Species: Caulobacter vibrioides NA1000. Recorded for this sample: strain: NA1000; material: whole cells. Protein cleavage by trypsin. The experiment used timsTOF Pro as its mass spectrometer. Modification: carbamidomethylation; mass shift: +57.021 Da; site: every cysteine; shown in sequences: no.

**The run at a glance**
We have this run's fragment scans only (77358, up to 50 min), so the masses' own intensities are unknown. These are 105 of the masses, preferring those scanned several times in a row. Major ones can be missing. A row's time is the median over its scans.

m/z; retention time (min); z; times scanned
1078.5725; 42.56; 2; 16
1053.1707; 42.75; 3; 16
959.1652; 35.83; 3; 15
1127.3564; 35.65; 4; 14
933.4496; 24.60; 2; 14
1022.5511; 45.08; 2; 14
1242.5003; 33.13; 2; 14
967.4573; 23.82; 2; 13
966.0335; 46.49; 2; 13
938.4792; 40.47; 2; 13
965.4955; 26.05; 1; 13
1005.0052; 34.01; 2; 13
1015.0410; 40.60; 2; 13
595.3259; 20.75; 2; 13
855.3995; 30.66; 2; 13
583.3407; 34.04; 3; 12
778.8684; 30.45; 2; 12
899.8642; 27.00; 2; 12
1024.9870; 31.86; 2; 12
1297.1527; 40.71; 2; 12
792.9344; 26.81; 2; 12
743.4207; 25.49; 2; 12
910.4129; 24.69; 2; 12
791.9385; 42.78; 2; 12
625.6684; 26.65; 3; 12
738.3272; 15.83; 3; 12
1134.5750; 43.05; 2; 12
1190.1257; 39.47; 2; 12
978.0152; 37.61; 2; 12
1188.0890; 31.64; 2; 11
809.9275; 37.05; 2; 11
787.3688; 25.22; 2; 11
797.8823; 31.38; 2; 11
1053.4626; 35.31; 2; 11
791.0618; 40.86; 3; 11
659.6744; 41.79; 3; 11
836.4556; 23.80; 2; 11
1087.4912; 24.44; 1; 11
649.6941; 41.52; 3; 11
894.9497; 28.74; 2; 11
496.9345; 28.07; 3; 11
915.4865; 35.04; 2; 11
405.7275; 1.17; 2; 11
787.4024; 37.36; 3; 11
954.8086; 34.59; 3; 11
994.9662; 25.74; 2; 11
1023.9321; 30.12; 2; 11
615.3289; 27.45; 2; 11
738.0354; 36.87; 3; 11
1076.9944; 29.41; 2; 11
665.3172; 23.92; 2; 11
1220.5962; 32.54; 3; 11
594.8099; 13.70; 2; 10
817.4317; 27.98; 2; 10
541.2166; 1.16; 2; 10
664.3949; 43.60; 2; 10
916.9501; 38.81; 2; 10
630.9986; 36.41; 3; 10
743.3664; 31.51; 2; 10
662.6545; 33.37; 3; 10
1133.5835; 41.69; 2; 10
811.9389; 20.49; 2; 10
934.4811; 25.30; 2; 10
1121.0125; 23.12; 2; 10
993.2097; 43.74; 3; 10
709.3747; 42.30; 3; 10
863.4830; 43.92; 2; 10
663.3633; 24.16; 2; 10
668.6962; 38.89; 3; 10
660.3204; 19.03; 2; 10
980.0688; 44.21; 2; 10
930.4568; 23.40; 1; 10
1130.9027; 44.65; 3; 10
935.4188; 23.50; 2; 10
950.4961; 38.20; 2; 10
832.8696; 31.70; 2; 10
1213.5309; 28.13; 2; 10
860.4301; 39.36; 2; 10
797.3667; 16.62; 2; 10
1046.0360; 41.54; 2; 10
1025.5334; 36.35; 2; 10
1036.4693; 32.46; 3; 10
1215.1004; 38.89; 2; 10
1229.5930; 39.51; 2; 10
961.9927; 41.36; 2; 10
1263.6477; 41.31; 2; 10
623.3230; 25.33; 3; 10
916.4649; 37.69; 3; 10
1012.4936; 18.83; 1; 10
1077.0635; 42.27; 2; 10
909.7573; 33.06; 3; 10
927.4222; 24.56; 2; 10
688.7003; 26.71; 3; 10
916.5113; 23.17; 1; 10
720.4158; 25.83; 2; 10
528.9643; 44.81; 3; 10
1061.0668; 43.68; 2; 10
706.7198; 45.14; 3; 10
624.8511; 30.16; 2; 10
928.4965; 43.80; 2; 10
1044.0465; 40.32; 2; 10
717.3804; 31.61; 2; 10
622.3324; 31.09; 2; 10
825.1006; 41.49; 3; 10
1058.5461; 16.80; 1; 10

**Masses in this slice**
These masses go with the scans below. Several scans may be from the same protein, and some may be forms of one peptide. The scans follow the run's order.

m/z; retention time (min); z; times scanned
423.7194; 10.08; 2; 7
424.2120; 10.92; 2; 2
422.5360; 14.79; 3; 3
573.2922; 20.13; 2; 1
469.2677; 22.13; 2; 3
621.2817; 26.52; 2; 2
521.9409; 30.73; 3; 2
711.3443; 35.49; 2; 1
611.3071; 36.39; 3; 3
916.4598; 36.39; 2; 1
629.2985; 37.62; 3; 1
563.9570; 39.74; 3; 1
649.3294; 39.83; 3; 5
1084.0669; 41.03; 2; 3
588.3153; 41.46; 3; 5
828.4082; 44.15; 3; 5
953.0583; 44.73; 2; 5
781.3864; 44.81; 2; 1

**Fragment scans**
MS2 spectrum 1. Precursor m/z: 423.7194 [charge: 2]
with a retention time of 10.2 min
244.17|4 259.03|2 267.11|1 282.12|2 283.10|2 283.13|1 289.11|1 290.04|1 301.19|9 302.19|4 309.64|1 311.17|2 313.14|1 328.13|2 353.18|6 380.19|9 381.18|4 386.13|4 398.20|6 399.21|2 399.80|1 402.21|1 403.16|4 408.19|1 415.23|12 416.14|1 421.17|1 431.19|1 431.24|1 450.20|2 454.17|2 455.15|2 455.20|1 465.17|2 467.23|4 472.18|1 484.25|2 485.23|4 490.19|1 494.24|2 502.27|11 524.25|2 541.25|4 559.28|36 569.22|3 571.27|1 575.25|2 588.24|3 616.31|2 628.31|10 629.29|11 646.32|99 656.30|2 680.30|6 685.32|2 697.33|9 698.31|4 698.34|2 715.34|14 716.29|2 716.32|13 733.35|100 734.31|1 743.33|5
Marked peaks:
y2 244.17
y3 301.19
y4-NH3 398.20
y4 415.23
y5-H2O 484.25
y5-NH3 485.23
y5 502.27
y6 559.28
y7-H2O 628.31
y7-NH3 629.29
y7 646.32
y8-H2O 715.34
y8-NH3 716.32
y8 733.35
Candidate: LSSGSNGPK
Confidence: 99%
From: Putative NADH dehydrogenase/NAD(P)H nitroreductase CCNA_00059 (CCNA_00059, B8GXF0)

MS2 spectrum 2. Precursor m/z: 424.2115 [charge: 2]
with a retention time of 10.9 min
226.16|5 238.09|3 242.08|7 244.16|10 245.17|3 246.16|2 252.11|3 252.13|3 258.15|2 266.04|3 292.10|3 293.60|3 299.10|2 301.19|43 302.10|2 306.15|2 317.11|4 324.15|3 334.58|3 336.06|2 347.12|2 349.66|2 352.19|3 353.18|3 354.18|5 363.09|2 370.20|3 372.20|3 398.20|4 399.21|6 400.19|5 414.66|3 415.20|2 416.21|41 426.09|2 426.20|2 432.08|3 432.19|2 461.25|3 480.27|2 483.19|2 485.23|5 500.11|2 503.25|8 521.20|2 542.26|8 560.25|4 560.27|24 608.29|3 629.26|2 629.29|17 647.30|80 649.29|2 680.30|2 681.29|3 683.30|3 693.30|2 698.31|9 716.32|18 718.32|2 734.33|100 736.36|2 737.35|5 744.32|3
Against scan 1, the neutral mass is about 0.98 Da heavier. The peaks in common include that scan's y2 and y3. Shifted by that mass: that scan's y4 to 416.21, y5 to 503.25, y6 to 560.27, y7 to 647.30, y8 to 734.33.
Marked peaks:
y2-H2O 226.16
y2 244.16
y5++ 252.13
y3 301.19
int. GSN[Deamidated]G 317.11
y7++ 324.15
y4-H2O 398.20
p-H2O++ 415.20
y4 416.21
y5-H2O 485.23
y5 503.25
y6-H2O 542.26
y6 560.27
y7-H2O 629.29
y7 647.30
b8-H2O 683.30
y8-H2O 716.32
y8 734.33
Candidate: LSSGSN[Deamidated]GPK
Confidence: 99%
From: Putative NADH dehydrogenase/NAD(P)H nitroreductase CCNA_00059 (CCNA_00059, B8GXF0)

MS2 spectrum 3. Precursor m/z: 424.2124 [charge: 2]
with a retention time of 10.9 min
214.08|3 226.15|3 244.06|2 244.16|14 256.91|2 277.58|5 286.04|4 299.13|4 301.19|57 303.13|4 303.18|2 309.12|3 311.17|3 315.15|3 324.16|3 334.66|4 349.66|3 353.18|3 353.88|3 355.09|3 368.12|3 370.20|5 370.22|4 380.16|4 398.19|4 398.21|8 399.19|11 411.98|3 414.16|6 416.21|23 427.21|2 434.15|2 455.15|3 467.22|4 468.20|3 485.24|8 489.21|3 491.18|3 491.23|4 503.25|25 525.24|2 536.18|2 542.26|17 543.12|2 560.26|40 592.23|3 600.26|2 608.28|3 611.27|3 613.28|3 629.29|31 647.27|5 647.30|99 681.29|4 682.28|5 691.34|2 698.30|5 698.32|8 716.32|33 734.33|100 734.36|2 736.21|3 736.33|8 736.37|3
The same precursor as scan 2 and at about the same time. Recurring here: scan 2's y2, y3, y4, y5, y6, y7 and y8.
Marked peaks:
y2-H2O 226.15
y2 244.16
y3 301.19
y7-H2O++ 315.15
y4-NH3 399.19
y4 416.21
y5-H2O 485.24
y5 503.25
y6-H2O 542.26
y6 560.26
y7-H2O 629.29
y7 647.30
y8-H2O 716.32
y8 734.33
Candidate: LSSGSN[Deamidated]GPK
Confidence: 99%
From: Putative NADH dehydrogenase/NAD(P)H nitroreductase CCNA_00059 (CCNA_00059, B8GXF0)

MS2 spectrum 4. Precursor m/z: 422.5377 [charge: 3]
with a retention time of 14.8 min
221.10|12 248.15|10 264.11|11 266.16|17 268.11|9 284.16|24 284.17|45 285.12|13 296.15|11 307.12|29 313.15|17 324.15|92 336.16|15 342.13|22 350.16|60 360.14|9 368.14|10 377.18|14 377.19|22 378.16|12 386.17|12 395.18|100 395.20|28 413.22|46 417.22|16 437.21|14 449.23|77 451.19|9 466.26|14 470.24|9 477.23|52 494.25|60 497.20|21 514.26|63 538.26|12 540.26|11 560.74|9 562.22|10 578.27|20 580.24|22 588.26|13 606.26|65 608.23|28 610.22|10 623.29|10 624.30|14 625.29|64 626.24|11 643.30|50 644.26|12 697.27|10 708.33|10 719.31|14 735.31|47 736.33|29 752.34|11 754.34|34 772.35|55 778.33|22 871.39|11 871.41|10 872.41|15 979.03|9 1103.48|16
Marked peaks:
y2-H2O 266.16
y2 284.17
a2 296.15
y5-H2O++ 313.15
b2 324.15
int. EET-H2O 342.13
int. EET 360.14
y6-NH3++ 378.16
b3 395.18
y3-H2O 395.20
y3 413.22
a4 466.26
b4 494.25
int. ETEH 497.20
y4 514.26
y9++ 540.26
b5 623.29
y5-H2O 625.29
y5 643.30
b6 752.34
y6-H2O 754.34
y6 772.35
y7 871.41
Candidate: WHAVEETEHK
Confidence: 99%
From: Metal-dependent hydrolase (CCNA_01406, A0A0H3C6G1)

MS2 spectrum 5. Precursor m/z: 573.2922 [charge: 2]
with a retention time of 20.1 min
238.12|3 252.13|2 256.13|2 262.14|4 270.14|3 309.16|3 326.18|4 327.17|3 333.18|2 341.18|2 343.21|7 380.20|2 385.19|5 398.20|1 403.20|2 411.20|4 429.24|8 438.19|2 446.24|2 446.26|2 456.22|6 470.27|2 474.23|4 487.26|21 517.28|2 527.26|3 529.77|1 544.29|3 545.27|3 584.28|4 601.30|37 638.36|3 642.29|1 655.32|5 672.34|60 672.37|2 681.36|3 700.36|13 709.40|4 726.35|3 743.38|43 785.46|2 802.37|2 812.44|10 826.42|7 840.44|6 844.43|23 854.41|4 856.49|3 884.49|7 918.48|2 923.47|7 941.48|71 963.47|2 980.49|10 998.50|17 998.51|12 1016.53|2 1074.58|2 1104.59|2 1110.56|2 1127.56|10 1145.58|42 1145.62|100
Marked peaks:
int. GPT-H2O 238.12
int. PTA-H2O 252.13
int. GPT 256.13
int. PTA 270.14
y3-NH3 326.18
int. GPTA 327.17
int. PTAA 341.18
y3 343.21
b4-H2O 385.19
b4 403.20
a5 446.24
b5-H2O 456.22
b5 474.23
y5 487.26
a6 517.28
b6-H2O 527.26
b6 545.27
y6-NH3 584.28
y6 601.30
b7-NH3 642.29
y7-NH3 655.32
y7 672.34
y8-NH3 726.35
y8 743.38
y9-H2O 826.42
y9 844.43
y10-H2O 923.47
y10 941.48
y11-H2O 980.49
y11 998.50
p 1145.58
Candidate: FGPTAANGSPAR
Confidence: 99%
From: Putative NADH dehydrogenase/NAD(P)H nitroreductase CCNA_00059 (CCNA_00059, B8GXF0)

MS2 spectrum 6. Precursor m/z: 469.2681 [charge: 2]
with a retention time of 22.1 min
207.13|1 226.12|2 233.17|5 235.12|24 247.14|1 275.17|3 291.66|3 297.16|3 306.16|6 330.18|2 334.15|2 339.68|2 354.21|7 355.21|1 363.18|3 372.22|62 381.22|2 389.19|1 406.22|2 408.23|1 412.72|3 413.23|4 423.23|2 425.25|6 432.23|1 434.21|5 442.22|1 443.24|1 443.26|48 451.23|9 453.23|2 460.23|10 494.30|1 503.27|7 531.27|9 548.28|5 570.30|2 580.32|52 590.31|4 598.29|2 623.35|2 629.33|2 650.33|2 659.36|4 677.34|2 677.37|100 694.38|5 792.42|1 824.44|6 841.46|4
Marked peaks:
int. PH-CO 207.13
int. APG 226.12
a2 233.17
int. PH 235.12
y3 275.17
int. PHA 306.16
y4-H2O 354.21
int. HAPG 363.18
y4 372.22
y8++ 412.72
y5 443.26
int. FPHA 453.23
int. PHAPG 460.23
int. PHAPGA 531.27
y6 580.32
y7 677.37
y8 824.44
Candidate: LFPHAPGAK
Confidence: 99%
From: Putative NADH dehydrogenase/NAD(P)H nitroreductase CCNA_00059 (CCNA_00059, B8GXF0)

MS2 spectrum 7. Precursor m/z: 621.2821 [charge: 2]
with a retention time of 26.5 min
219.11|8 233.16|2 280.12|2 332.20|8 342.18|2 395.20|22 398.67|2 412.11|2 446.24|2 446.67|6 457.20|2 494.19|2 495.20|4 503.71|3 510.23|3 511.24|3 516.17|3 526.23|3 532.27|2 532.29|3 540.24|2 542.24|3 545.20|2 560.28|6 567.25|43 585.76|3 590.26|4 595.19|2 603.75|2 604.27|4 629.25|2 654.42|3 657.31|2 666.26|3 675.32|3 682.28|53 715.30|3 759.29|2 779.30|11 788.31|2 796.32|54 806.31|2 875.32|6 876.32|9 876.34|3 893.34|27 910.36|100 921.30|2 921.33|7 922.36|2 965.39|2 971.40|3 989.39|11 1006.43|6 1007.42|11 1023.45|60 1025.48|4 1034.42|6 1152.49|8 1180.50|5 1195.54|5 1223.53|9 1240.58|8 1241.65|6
Marked peaks:
b2 219.11
b3 332.20
y3 395.20
y7++ 398.67
b4 446.24
y8-H2O++ 446.67
int. LNND 457.20
y9-NH3++ 503.71
y4 510.23
a5 532.29
b5 560.28
y5 567.25
y10++ 585.76
b6-H2O 657.31
b6 675.32
y6 682.28
b7-NH3 715.30
y7-NH3 779.30
y7 796.32
y8-NH3 893.34
y8 910.36
y9-NH3 1006.43
y9 1023.45
Candidate: AFLNNDGDYGR
Confidence: 99%
From: Purine nucleoside phosphorylase (CCNA_00523, A0A0H3C4W1)

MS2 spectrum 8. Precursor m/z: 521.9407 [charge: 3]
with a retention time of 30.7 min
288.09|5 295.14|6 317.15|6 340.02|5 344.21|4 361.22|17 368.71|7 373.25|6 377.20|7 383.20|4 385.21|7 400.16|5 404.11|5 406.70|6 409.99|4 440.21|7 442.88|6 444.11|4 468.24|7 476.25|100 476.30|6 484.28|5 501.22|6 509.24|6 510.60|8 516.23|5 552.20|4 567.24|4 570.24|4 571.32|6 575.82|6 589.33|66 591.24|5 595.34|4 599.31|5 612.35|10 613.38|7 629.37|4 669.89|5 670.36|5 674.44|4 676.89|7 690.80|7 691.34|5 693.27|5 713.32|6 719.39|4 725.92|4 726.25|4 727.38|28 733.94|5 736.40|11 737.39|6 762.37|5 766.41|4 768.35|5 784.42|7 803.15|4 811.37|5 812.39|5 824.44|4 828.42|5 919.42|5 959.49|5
Marked peaks:
y6++ 368.71
y8++ 468.24
y4 476.25
b5 516.23
y6 736.40
b8-NH3 811.37
b8 828.42
Candidate: LDDATLAQLFTEAR
Confidence: 75%
From: Putative NADH dehydrogenase/NAD(P)H nitroreductase CCNA_00059 (CCNA_00059, B8GXF0), if the peptide is right

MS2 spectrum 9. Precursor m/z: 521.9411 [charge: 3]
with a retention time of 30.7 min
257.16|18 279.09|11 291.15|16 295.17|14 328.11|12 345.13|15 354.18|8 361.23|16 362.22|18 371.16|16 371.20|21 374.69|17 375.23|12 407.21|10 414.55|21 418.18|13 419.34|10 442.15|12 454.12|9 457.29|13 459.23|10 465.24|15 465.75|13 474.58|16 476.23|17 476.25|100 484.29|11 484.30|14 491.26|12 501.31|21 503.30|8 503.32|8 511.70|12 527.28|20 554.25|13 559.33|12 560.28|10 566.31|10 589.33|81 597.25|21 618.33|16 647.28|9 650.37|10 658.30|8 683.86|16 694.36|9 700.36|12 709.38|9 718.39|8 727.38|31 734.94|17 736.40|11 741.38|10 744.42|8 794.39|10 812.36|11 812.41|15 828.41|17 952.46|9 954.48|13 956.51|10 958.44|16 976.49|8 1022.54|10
Marked peaks:
y4-NH3 459.23
y4 476.25
y10-H2O++ 566.31
b7 700.36
y6-H2O 718.39
y6 736.40
b8 828.41
Candidate: LDDATLAQLFTEAR
Confidence: 55%
From: Putative NADH dehydrogenase/NAD(P)H nitroreductase CCNA_00059 (CCNA_00059, B8GXF0), if the peptide is right

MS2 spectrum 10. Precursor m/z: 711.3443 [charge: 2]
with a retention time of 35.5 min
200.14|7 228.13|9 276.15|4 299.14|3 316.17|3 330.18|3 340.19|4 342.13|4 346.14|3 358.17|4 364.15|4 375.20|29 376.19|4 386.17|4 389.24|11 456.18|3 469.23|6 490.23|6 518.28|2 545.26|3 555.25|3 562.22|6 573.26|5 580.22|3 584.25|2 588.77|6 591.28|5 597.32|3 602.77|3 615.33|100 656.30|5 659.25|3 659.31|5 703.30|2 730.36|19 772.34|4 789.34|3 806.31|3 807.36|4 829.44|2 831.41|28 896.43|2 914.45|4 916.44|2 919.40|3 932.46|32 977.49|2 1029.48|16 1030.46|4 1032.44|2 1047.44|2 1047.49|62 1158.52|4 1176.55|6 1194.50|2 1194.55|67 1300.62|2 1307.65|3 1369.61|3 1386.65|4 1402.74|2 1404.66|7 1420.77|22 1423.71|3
Marked peaks:
a2 200.14
b2 228.13
y2 276.15
int. PEI 340.19
int. DPE 342.13
int. FDT-H2O 346.14
b3-NH3 358.17
int. FDT 364.15
b3 375.20
int. LFD 376.19
y3 389.24
int. PEIE 469.23
b4 490.23
y4 518.28
y10-H2O++ 588.77
b5 591.28
y5-H2O 597.32
y5 615.33
y6 730.36
b7-H2O 789.34
b7 807.36
y7 831.41
y8-H2O 914.45
y8 932.46
y9-H2O 1029.48
y9-NH3 1030.46
y9 1047.49
y10-H2O 1176.55
y10 1194.55
y11 1307.65
Candidate: NLFDTTDPEIEK
Confidence: 99%
From: Metal-dependent hydrolase (CCNA_01406, A0A0H3C6G1)

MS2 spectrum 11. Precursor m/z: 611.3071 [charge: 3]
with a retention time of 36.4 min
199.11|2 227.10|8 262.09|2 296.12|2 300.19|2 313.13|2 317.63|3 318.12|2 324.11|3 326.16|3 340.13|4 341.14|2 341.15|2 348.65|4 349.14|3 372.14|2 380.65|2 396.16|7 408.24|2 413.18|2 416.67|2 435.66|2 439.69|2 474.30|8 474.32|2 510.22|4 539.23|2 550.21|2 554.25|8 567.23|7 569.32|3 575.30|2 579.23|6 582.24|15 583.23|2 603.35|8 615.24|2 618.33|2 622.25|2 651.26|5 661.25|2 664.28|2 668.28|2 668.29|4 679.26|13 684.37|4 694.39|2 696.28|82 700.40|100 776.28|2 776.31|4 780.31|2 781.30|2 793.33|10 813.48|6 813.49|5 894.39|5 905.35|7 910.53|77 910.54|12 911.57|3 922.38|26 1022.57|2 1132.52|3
Marked peaks:
int. PE-CO 199.11
int. PE 227.10
b6-NH3++ 340.13
b6++ 348.65
b4 396.16
y4 474.30
b9++ 510.22
a5 554.25
b5 582.24
y5 603.35
a6 668.29
b6-NH3 679.26
b6 696.28
y6 700.40
b7-NH3 776.31
b7 793.33
y7 813.48
b8-NH3 905.35
y8 910.54
b8 922.38
b10 1132.52
Candidate: SHNGWNPEPLPESVLR
Confidence: 99%
From: Putative NADH dehydrogenase/NAD(P)H nitroreductase CCNA_00059 (CCNA_00059, B8GXF0)

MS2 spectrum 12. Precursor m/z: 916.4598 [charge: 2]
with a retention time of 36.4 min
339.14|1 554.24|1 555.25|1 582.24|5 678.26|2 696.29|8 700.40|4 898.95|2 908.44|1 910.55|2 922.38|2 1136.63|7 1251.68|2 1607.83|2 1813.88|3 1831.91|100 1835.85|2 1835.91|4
Same neutral mass as scan 11, in a different charge state and at about the same time. The peaks in common include that scan's b5, b6, b8, y6 and y8.
Marked peaks:
b3 339.14
b5 582.24
b6-H2O 678.26
b6 696.29
y6 700.40
y8 910.55
b8 922.38
y10 1136.63
y14 1607.83
p 1831.91
Candidate: SHNGWNPEPLPESVLR
Confidence: 90%
From: Putative NADH dehydrogenase/NAD(P)H nitroreductase CCNA_00059 (CCNA_00059, B8GXF0)

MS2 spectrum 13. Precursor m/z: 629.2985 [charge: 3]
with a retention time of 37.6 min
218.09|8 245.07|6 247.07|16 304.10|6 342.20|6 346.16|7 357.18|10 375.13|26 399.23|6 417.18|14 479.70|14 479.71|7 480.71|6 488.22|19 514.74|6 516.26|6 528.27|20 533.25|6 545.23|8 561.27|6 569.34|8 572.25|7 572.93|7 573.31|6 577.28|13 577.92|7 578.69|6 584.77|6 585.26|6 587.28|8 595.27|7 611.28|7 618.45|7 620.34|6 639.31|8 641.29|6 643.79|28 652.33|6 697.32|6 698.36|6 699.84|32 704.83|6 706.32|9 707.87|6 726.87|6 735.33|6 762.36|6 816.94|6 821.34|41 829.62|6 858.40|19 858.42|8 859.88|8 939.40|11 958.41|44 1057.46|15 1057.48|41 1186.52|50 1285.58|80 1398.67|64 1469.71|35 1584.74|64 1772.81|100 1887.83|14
Marked peaks:
int. MD 247.07
int. GMD 304.10
int. LVE 342.20
int. GMDA 375.13
int. DALV 399.23
b4 417.18
y8++ 479.70
b5 488.22
y5 577.28
y12++ 699.84
y6 706.32
y7 821.34
y15++ 858.40
y8 958.41
y9 1057.46
y10 1186.52
y11 1285.58
y12 1398.67
y13 1469.71
y14 1584.74
y16 1772.81
Candidate: LGMDALVEVHDEAEMAR
Confidence: 99%
From: Indole-3-glycerol phosphate synthase (trpC, B8GWP9)

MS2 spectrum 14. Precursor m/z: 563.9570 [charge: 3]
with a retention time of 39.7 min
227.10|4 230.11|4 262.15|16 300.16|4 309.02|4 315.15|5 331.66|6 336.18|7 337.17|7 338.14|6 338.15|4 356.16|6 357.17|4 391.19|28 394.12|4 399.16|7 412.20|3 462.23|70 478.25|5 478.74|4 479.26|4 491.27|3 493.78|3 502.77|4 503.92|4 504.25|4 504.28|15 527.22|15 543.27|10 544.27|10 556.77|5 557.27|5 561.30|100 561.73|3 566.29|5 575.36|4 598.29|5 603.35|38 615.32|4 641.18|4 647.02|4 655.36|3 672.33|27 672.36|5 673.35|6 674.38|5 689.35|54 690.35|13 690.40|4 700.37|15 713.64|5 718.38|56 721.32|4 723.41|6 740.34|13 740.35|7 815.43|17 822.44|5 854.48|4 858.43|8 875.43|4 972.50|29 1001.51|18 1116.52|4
Marked peaks:
b2-NH3 227.10
y2 262.15
int. VAE 300.16
y6-H2O++ 336.18
b3 391.19
int. DPW 399.16
y4 462.23
b4 504.28
int. DPWQ 527.22
y9++ 544.27
b9-NH3++ 556.77
b9-NH3++ isotope 557.27
y5 561.30
a5 575.36
b5 603.35
y6-NH3 672.33
y6 689.35
b6-H2O 700.37
b6 718.38
b7 815.43
y7 875.43
y8 972.50
b8 1001.51
Candidate: KDFLVDPWQVAESR
Confidence: 99%
From: Indole-3-glycerol phosphate synthase (trpC, B8GWP9)

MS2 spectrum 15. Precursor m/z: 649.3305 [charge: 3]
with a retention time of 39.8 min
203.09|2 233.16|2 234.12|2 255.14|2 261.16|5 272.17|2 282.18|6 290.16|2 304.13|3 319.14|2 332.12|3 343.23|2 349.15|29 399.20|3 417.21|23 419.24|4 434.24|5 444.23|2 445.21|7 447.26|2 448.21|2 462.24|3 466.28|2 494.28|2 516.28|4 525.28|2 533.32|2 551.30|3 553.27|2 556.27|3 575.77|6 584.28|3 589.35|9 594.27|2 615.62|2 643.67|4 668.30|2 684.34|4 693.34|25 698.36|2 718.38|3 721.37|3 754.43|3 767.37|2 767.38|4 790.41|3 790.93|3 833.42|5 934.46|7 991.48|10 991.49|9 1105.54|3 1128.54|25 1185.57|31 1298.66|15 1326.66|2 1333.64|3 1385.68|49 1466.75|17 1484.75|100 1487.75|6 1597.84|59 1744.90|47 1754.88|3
Marked peaks:
y2-NH3 255.14
int. FI 261.16
y2 272.17
b3-NH3 332.12
b3 349.15
y7++ 417.21
y3 419.24
a4 434.24
b4-H2O 444.23
b4-NH3 445.21
b4 462.24
y11-H2O++ 584.28
y5 589.35
y13-H2O++ 684.34
y13++ 693.34
y6 718.38
y15-H2O++ 790.41
y7 833.42
y8 934.46
y9 991.48
y10 1128.54
y11 1185.57
y12 1298.66
y13 1385.68
y14-H2O 1466.75
y14 1484.75
y15 1597.84
y16 1744.90
Candidate: SNFIVSIGHGTDEGLFPR
Confidence: 99%
From: Putative NADH dehydrogenase/NAD(P)H nitroreductase CCNA_00059 (CCNA_00059, B8GXF0)

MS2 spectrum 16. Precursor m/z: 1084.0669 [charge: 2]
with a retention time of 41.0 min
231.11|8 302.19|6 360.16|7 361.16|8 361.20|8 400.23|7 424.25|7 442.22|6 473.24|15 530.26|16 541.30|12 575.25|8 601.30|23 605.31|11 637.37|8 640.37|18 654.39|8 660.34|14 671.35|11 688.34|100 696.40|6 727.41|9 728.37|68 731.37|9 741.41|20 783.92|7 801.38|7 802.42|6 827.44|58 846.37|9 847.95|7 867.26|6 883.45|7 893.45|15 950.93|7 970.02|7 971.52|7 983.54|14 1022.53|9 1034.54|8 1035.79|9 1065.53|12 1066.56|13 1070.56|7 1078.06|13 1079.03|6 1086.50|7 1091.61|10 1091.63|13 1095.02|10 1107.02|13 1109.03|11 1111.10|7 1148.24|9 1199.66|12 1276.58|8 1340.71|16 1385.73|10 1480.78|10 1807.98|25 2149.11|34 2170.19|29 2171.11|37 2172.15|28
Marked peaks:
b3 360.16
b4 473.24
b5 530.26
b6 601.30
y6 671.35
b7 688.34
y7 728.37
y16++ 783.92
y8 827.44
y18++ 847.95
y10 983.54
b11-H2O 1065.53
y11-H2O 1066.56
b14 1340.71
y19 1807.98
Candidate: MVELGASPANITGVVGPCIGPK
Confidence: 90%
From: Purine nucleoside phosphorylase (CCNA_00523, A0A0H3C4W1)

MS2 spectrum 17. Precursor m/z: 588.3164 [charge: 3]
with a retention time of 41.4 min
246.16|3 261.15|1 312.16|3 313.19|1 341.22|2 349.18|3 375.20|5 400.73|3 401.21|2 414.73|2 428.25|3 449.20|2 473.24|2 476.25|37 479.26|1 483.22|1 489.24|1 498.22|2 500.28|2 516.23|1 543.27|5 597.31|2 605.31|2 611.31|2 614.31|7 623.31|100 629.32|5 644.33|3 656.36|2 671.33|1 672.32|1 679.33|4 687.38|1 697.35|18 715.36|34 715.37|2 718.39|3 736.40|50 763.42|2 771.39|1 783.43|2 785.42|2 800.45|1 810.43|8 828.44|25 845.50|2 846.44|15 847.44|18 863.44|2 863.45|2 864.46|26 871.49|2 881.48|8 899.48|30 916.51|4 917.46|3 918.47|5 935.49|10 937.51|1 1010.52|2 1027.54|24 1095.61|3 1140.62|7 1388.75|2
Marked peaks:
y2 246.16
y5++ 312.16
int. LAQ 313.19
b7-H2O++ 349.18
y3 375.20
int. DATL 401.21
b8++ 414.73
b4 428.25
int. FTEA 449.20
y4 476.25
b5 543.27
y5-H2O 605.31
b6 614.31
y5 623.31
b7-H2O 697.35
b7 715.36
y6-H2O 718.39
y6 736.40
a8 800.45
b8-H2O 810.43
b8 828.44
y15++ 846.44
y7-NH3 847.44
y7 864.46
a9 871.49
b9-H2O 881.48
b9 899.48
y8-NH3 918.47
y8 935.49
b10-NH3 1010.52
b10 1027.54
b11 1140.62
b13 1388.75
Candidate: AKLDDATLAQLFTEAR
Confidence: 99%
From: Putative NADH dehydrogenase/NAD(P)H nitroreductase CCNA_00059 (CCNA_00059, B8GXF0)

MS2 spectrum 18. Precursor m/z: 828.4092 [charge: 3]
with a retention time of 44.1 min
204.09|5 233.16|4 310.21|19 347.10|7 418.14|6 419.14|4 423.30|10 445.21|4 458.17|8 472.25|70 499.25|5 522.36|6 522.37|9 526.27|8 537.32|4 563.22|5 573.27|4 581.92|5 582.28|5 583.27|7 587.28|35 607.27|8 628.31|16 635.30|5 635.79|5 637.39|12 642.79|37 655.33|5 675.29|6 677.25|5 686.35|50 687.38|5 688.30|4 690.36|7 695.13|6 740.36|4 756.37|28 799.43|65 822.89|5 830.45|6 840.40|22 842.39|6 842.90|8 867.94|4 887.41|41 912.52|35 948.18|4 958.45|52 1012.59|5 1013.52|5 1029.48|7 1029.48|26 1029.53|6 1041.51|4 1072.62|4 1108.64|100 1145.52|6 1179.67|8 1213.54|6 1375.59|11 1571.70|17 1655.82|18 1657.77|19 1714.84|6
Marked peaks:
int. PVL 310.21
int. PVLL 423.30
y4 472.25
y5 587.28
b6 628.31
int. PVLLVD 637.39
y6 686.35
b8 756.37
y7 799.43
b9 887.41
y8 912.52
b10 958.45
b11 1029.48
y10 1108.64
y11 1179.67
b14 1375.59
b16 1571.70
Candidate: TPGVICGAMAADCAPVLLVDPEAR
Confidence: 98%
From: Purine nucleoside phosphorylase (CCNA_00523, A0A0H3C4W1)

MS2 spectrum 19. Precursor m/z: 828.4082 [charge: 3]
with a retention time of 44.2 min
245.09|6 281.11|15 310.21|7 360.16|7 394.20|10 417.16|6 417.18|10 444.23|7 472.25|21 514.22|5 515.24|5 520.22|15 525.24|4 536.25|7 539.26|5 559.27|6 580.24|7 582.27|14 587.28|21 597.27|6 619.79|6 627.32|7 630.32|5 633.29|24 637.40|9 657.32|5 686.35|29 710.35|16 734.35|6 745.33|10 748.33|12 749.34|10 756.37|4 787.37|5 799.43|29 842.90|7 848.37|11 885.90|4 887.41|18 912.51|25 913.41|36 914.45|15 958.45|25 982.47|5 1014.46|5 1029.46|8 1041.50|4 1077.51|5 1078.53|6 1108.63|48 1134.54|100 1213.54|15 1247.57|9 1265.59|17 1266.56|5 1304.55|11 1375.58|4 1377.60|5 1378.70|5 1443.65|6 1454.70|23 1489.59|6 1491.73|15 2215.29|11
The same precursor as scan 18 and at about the same time. Recurring here: that scan's b10, b14, y4, y5, y6, y7, y8 and y10.
Marked peaks:
y4 472.25
y5 587.28
int. PVLLVD 637.40
y6 686.35
b8 756.37
y7 799.43
b9 887.41
y8 912.51
b10 958.45
y10 1108.63
y22-NH3++ 1134.54
b13 1304.55
b14 1375.58
Candidate: TPGVICGAMAADCAPVLLVDPEAR
Confidence: 90%
From: Purine nucleoside phosphorylase (CCNA_00523, A0A0H3C4W1)

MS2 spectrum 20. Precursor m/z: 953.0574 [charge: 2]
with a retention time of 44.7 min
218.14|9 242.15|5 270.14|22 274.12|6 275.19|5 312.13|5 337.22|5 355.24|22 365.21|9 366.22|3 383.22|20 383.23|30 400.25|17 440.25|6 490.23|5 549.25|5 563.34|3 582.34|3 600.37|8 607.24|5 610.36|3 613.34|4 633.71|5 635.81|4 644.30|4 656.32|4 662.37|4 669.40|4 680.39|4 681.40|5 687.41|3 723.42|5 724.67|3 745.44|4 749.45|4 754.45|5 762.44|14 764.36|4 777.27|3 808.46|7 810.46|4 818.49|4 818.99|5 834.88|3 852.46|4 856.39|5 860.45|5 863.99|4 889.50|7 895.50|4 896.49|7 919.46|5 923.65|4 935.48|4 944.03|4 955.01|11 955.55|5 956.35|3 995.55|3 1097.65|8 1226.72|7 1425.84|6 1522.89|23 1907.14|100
Marked peaks:
a3 242.15
b3 270.14
a4 355.24
b4-H2O 365.21
b4 383.23
y4 400.25
y6 600.37
y7-H2O 669.40
b7 680.39
y7 687.41
b8 808.46
y16++ 818.49
b9 895.50
p-H2O++ 944.03
y11 1097.65
y14 1425.84
y15 1522.89
Candidate: TPALPTVQSPLLSSLPGVK
Confidence: 99%
From: Purine nucleoside phosphorylase (CCNA_00523, A0A0H3C4W1)

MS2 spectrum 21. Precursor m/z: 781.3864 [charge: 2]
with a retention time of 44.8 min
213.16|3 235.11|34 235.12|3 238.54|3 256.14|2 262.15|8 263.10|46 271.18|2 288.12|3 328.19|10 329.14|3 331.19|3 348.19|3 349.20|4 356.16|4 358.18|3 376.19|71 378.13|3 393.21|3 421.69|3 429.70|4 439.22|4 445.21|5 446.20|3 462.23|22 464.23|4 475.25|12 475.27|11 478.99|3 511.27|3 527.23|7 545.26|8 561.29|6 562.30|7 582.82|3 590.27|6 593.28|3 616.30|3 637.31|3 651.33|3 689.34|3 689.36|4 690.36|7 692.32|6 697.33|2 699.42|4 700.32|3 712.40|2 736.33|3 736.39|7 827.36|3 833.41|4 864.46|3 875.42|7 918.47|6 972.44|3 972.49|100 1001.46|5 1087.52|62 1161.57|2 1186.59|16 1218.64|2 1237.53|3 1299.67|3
Relative to scan 14, this peptide measures about 128.09 Da lighter. The peaks in common include scan 14's y2, y4, y5, y6, y7 and y8. Moved by the same mass: scan 14's b3 to 263.10 (b2 here), b4 to 376.19 (b3 here), b5 to 475.25 (b4 here), b6 to 590.27 (b5 here).
Marked peaks:
a2 235.11
y2 262.15
b2 263.10
int. AES 288.12
int. LVD 328.19
a3 348.19
b3-H2O 358.18
b3 376.19
y7-NH3++ 429.70
y4-NH3 445.21
y4 462.23
b4 475.25
int. PWQV 511.27
y5 561.29
b5 590.27
y6 689.36
y7 875.42
y8 972.49
b8 1001.46
y9 1087.52
y10 1186.59
y11 1299.67
Candidate: DFLVDPWQVAESR
Confidence: 99%
From: Indole-3-glycerol phosphate synthase (trpC, B8GWP9)

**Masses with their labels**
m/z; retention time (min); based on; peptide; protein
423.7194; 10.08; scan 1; LSSGSNGPK; CCNA_00059
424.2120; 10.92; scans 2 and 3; LSSGSN[Deamidated]GPK; CCNA_00059
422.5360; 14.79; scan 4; WHAVEETEHK; Metal-dependent hydrolase (A0A0H3C6G1)
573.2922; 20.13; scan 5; FGPTAANGSPAR; CCNA_00059
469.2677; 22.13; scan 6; LFPHAPGAK; CCNA_00059
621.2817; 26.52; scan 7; AFLNNDGDYGR; Purine nucleoside phosphorylase (A0A0H3C4W1)
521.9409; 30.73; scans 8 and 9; LDDATLAQLFTEAR (uncertain); CCNA_00059, if the peptide is right
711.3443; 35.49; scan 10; NLFDTTDPEIEK; Metal-dependent hydrolase (A0A0H3C6G1)
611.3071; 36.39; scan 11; SHNGWNPEPLPESVLR; CCNA_00059
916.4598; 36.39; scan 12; SHNGWNPEPLPESVLR; CCNA_00059
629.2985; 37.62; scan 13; LGMDALVEVHDEAEMAR; trpC
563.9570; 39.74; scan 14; KDFLVDPWQVAESR; trpC
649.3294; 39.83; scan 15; SNFIVSIGHGTDEGLFPR; CCNA_00059
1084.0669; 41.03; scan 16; MVELGASPANITGVVGPCIGPK; Purine nucleoside phosphorylase (A0A0H3C4W1)
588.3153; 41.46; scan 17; AKLDDATLAQLFTEAR; CCNA_00059
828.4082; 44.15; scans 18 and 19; TPGVICGAMAADCAPVLLVDPEAR; Purine nucleoside phosphorylase (A0A0H3C4W1)
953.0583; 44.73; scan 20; TPALPTVQSPLLSSLPGVK; Purine nucleoside phosphorylase (A0A0H3C4W1)
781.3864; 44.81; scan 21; DFLVDPWQVAESR; trpC

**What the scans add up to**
- Scans 1, 2, 3, 5, 6, 11, 12, 15 and 17: 6 peptides of Putative NADH dehydrogenase/NAD(P)H nitroreductase CCNA_00059 (CCNA_00059, B8GXF0). These scans cover residues 2-33, 41-52, 68-76, 99-107 and 165-182 of its 195 residues. Scans 8 and 9 may belong here too.
- Scans 4 and 10: 2 peptides of Metal-dependent hydrolase (CCNA_01406, A0A0H3C6G1). These scans cover residues 150-161 and 165-174 of its 285 residues.
- Scans 7, 16, 18, 19 and 20: 4 peptides of Purine nucleoside phosphorylase (CCNA_00523, A0A0H3C4W1). These scans cover residues 3-21, 102-125, 149-170 and 242-252 of its 261 residues.
- Scans 13, 14 and 21: 3 peptides of Indole-3-glycerol phosphate synthase (trpC, B8GWP9). These scans cover residues 121-134 and 163-179 of its 262 residues.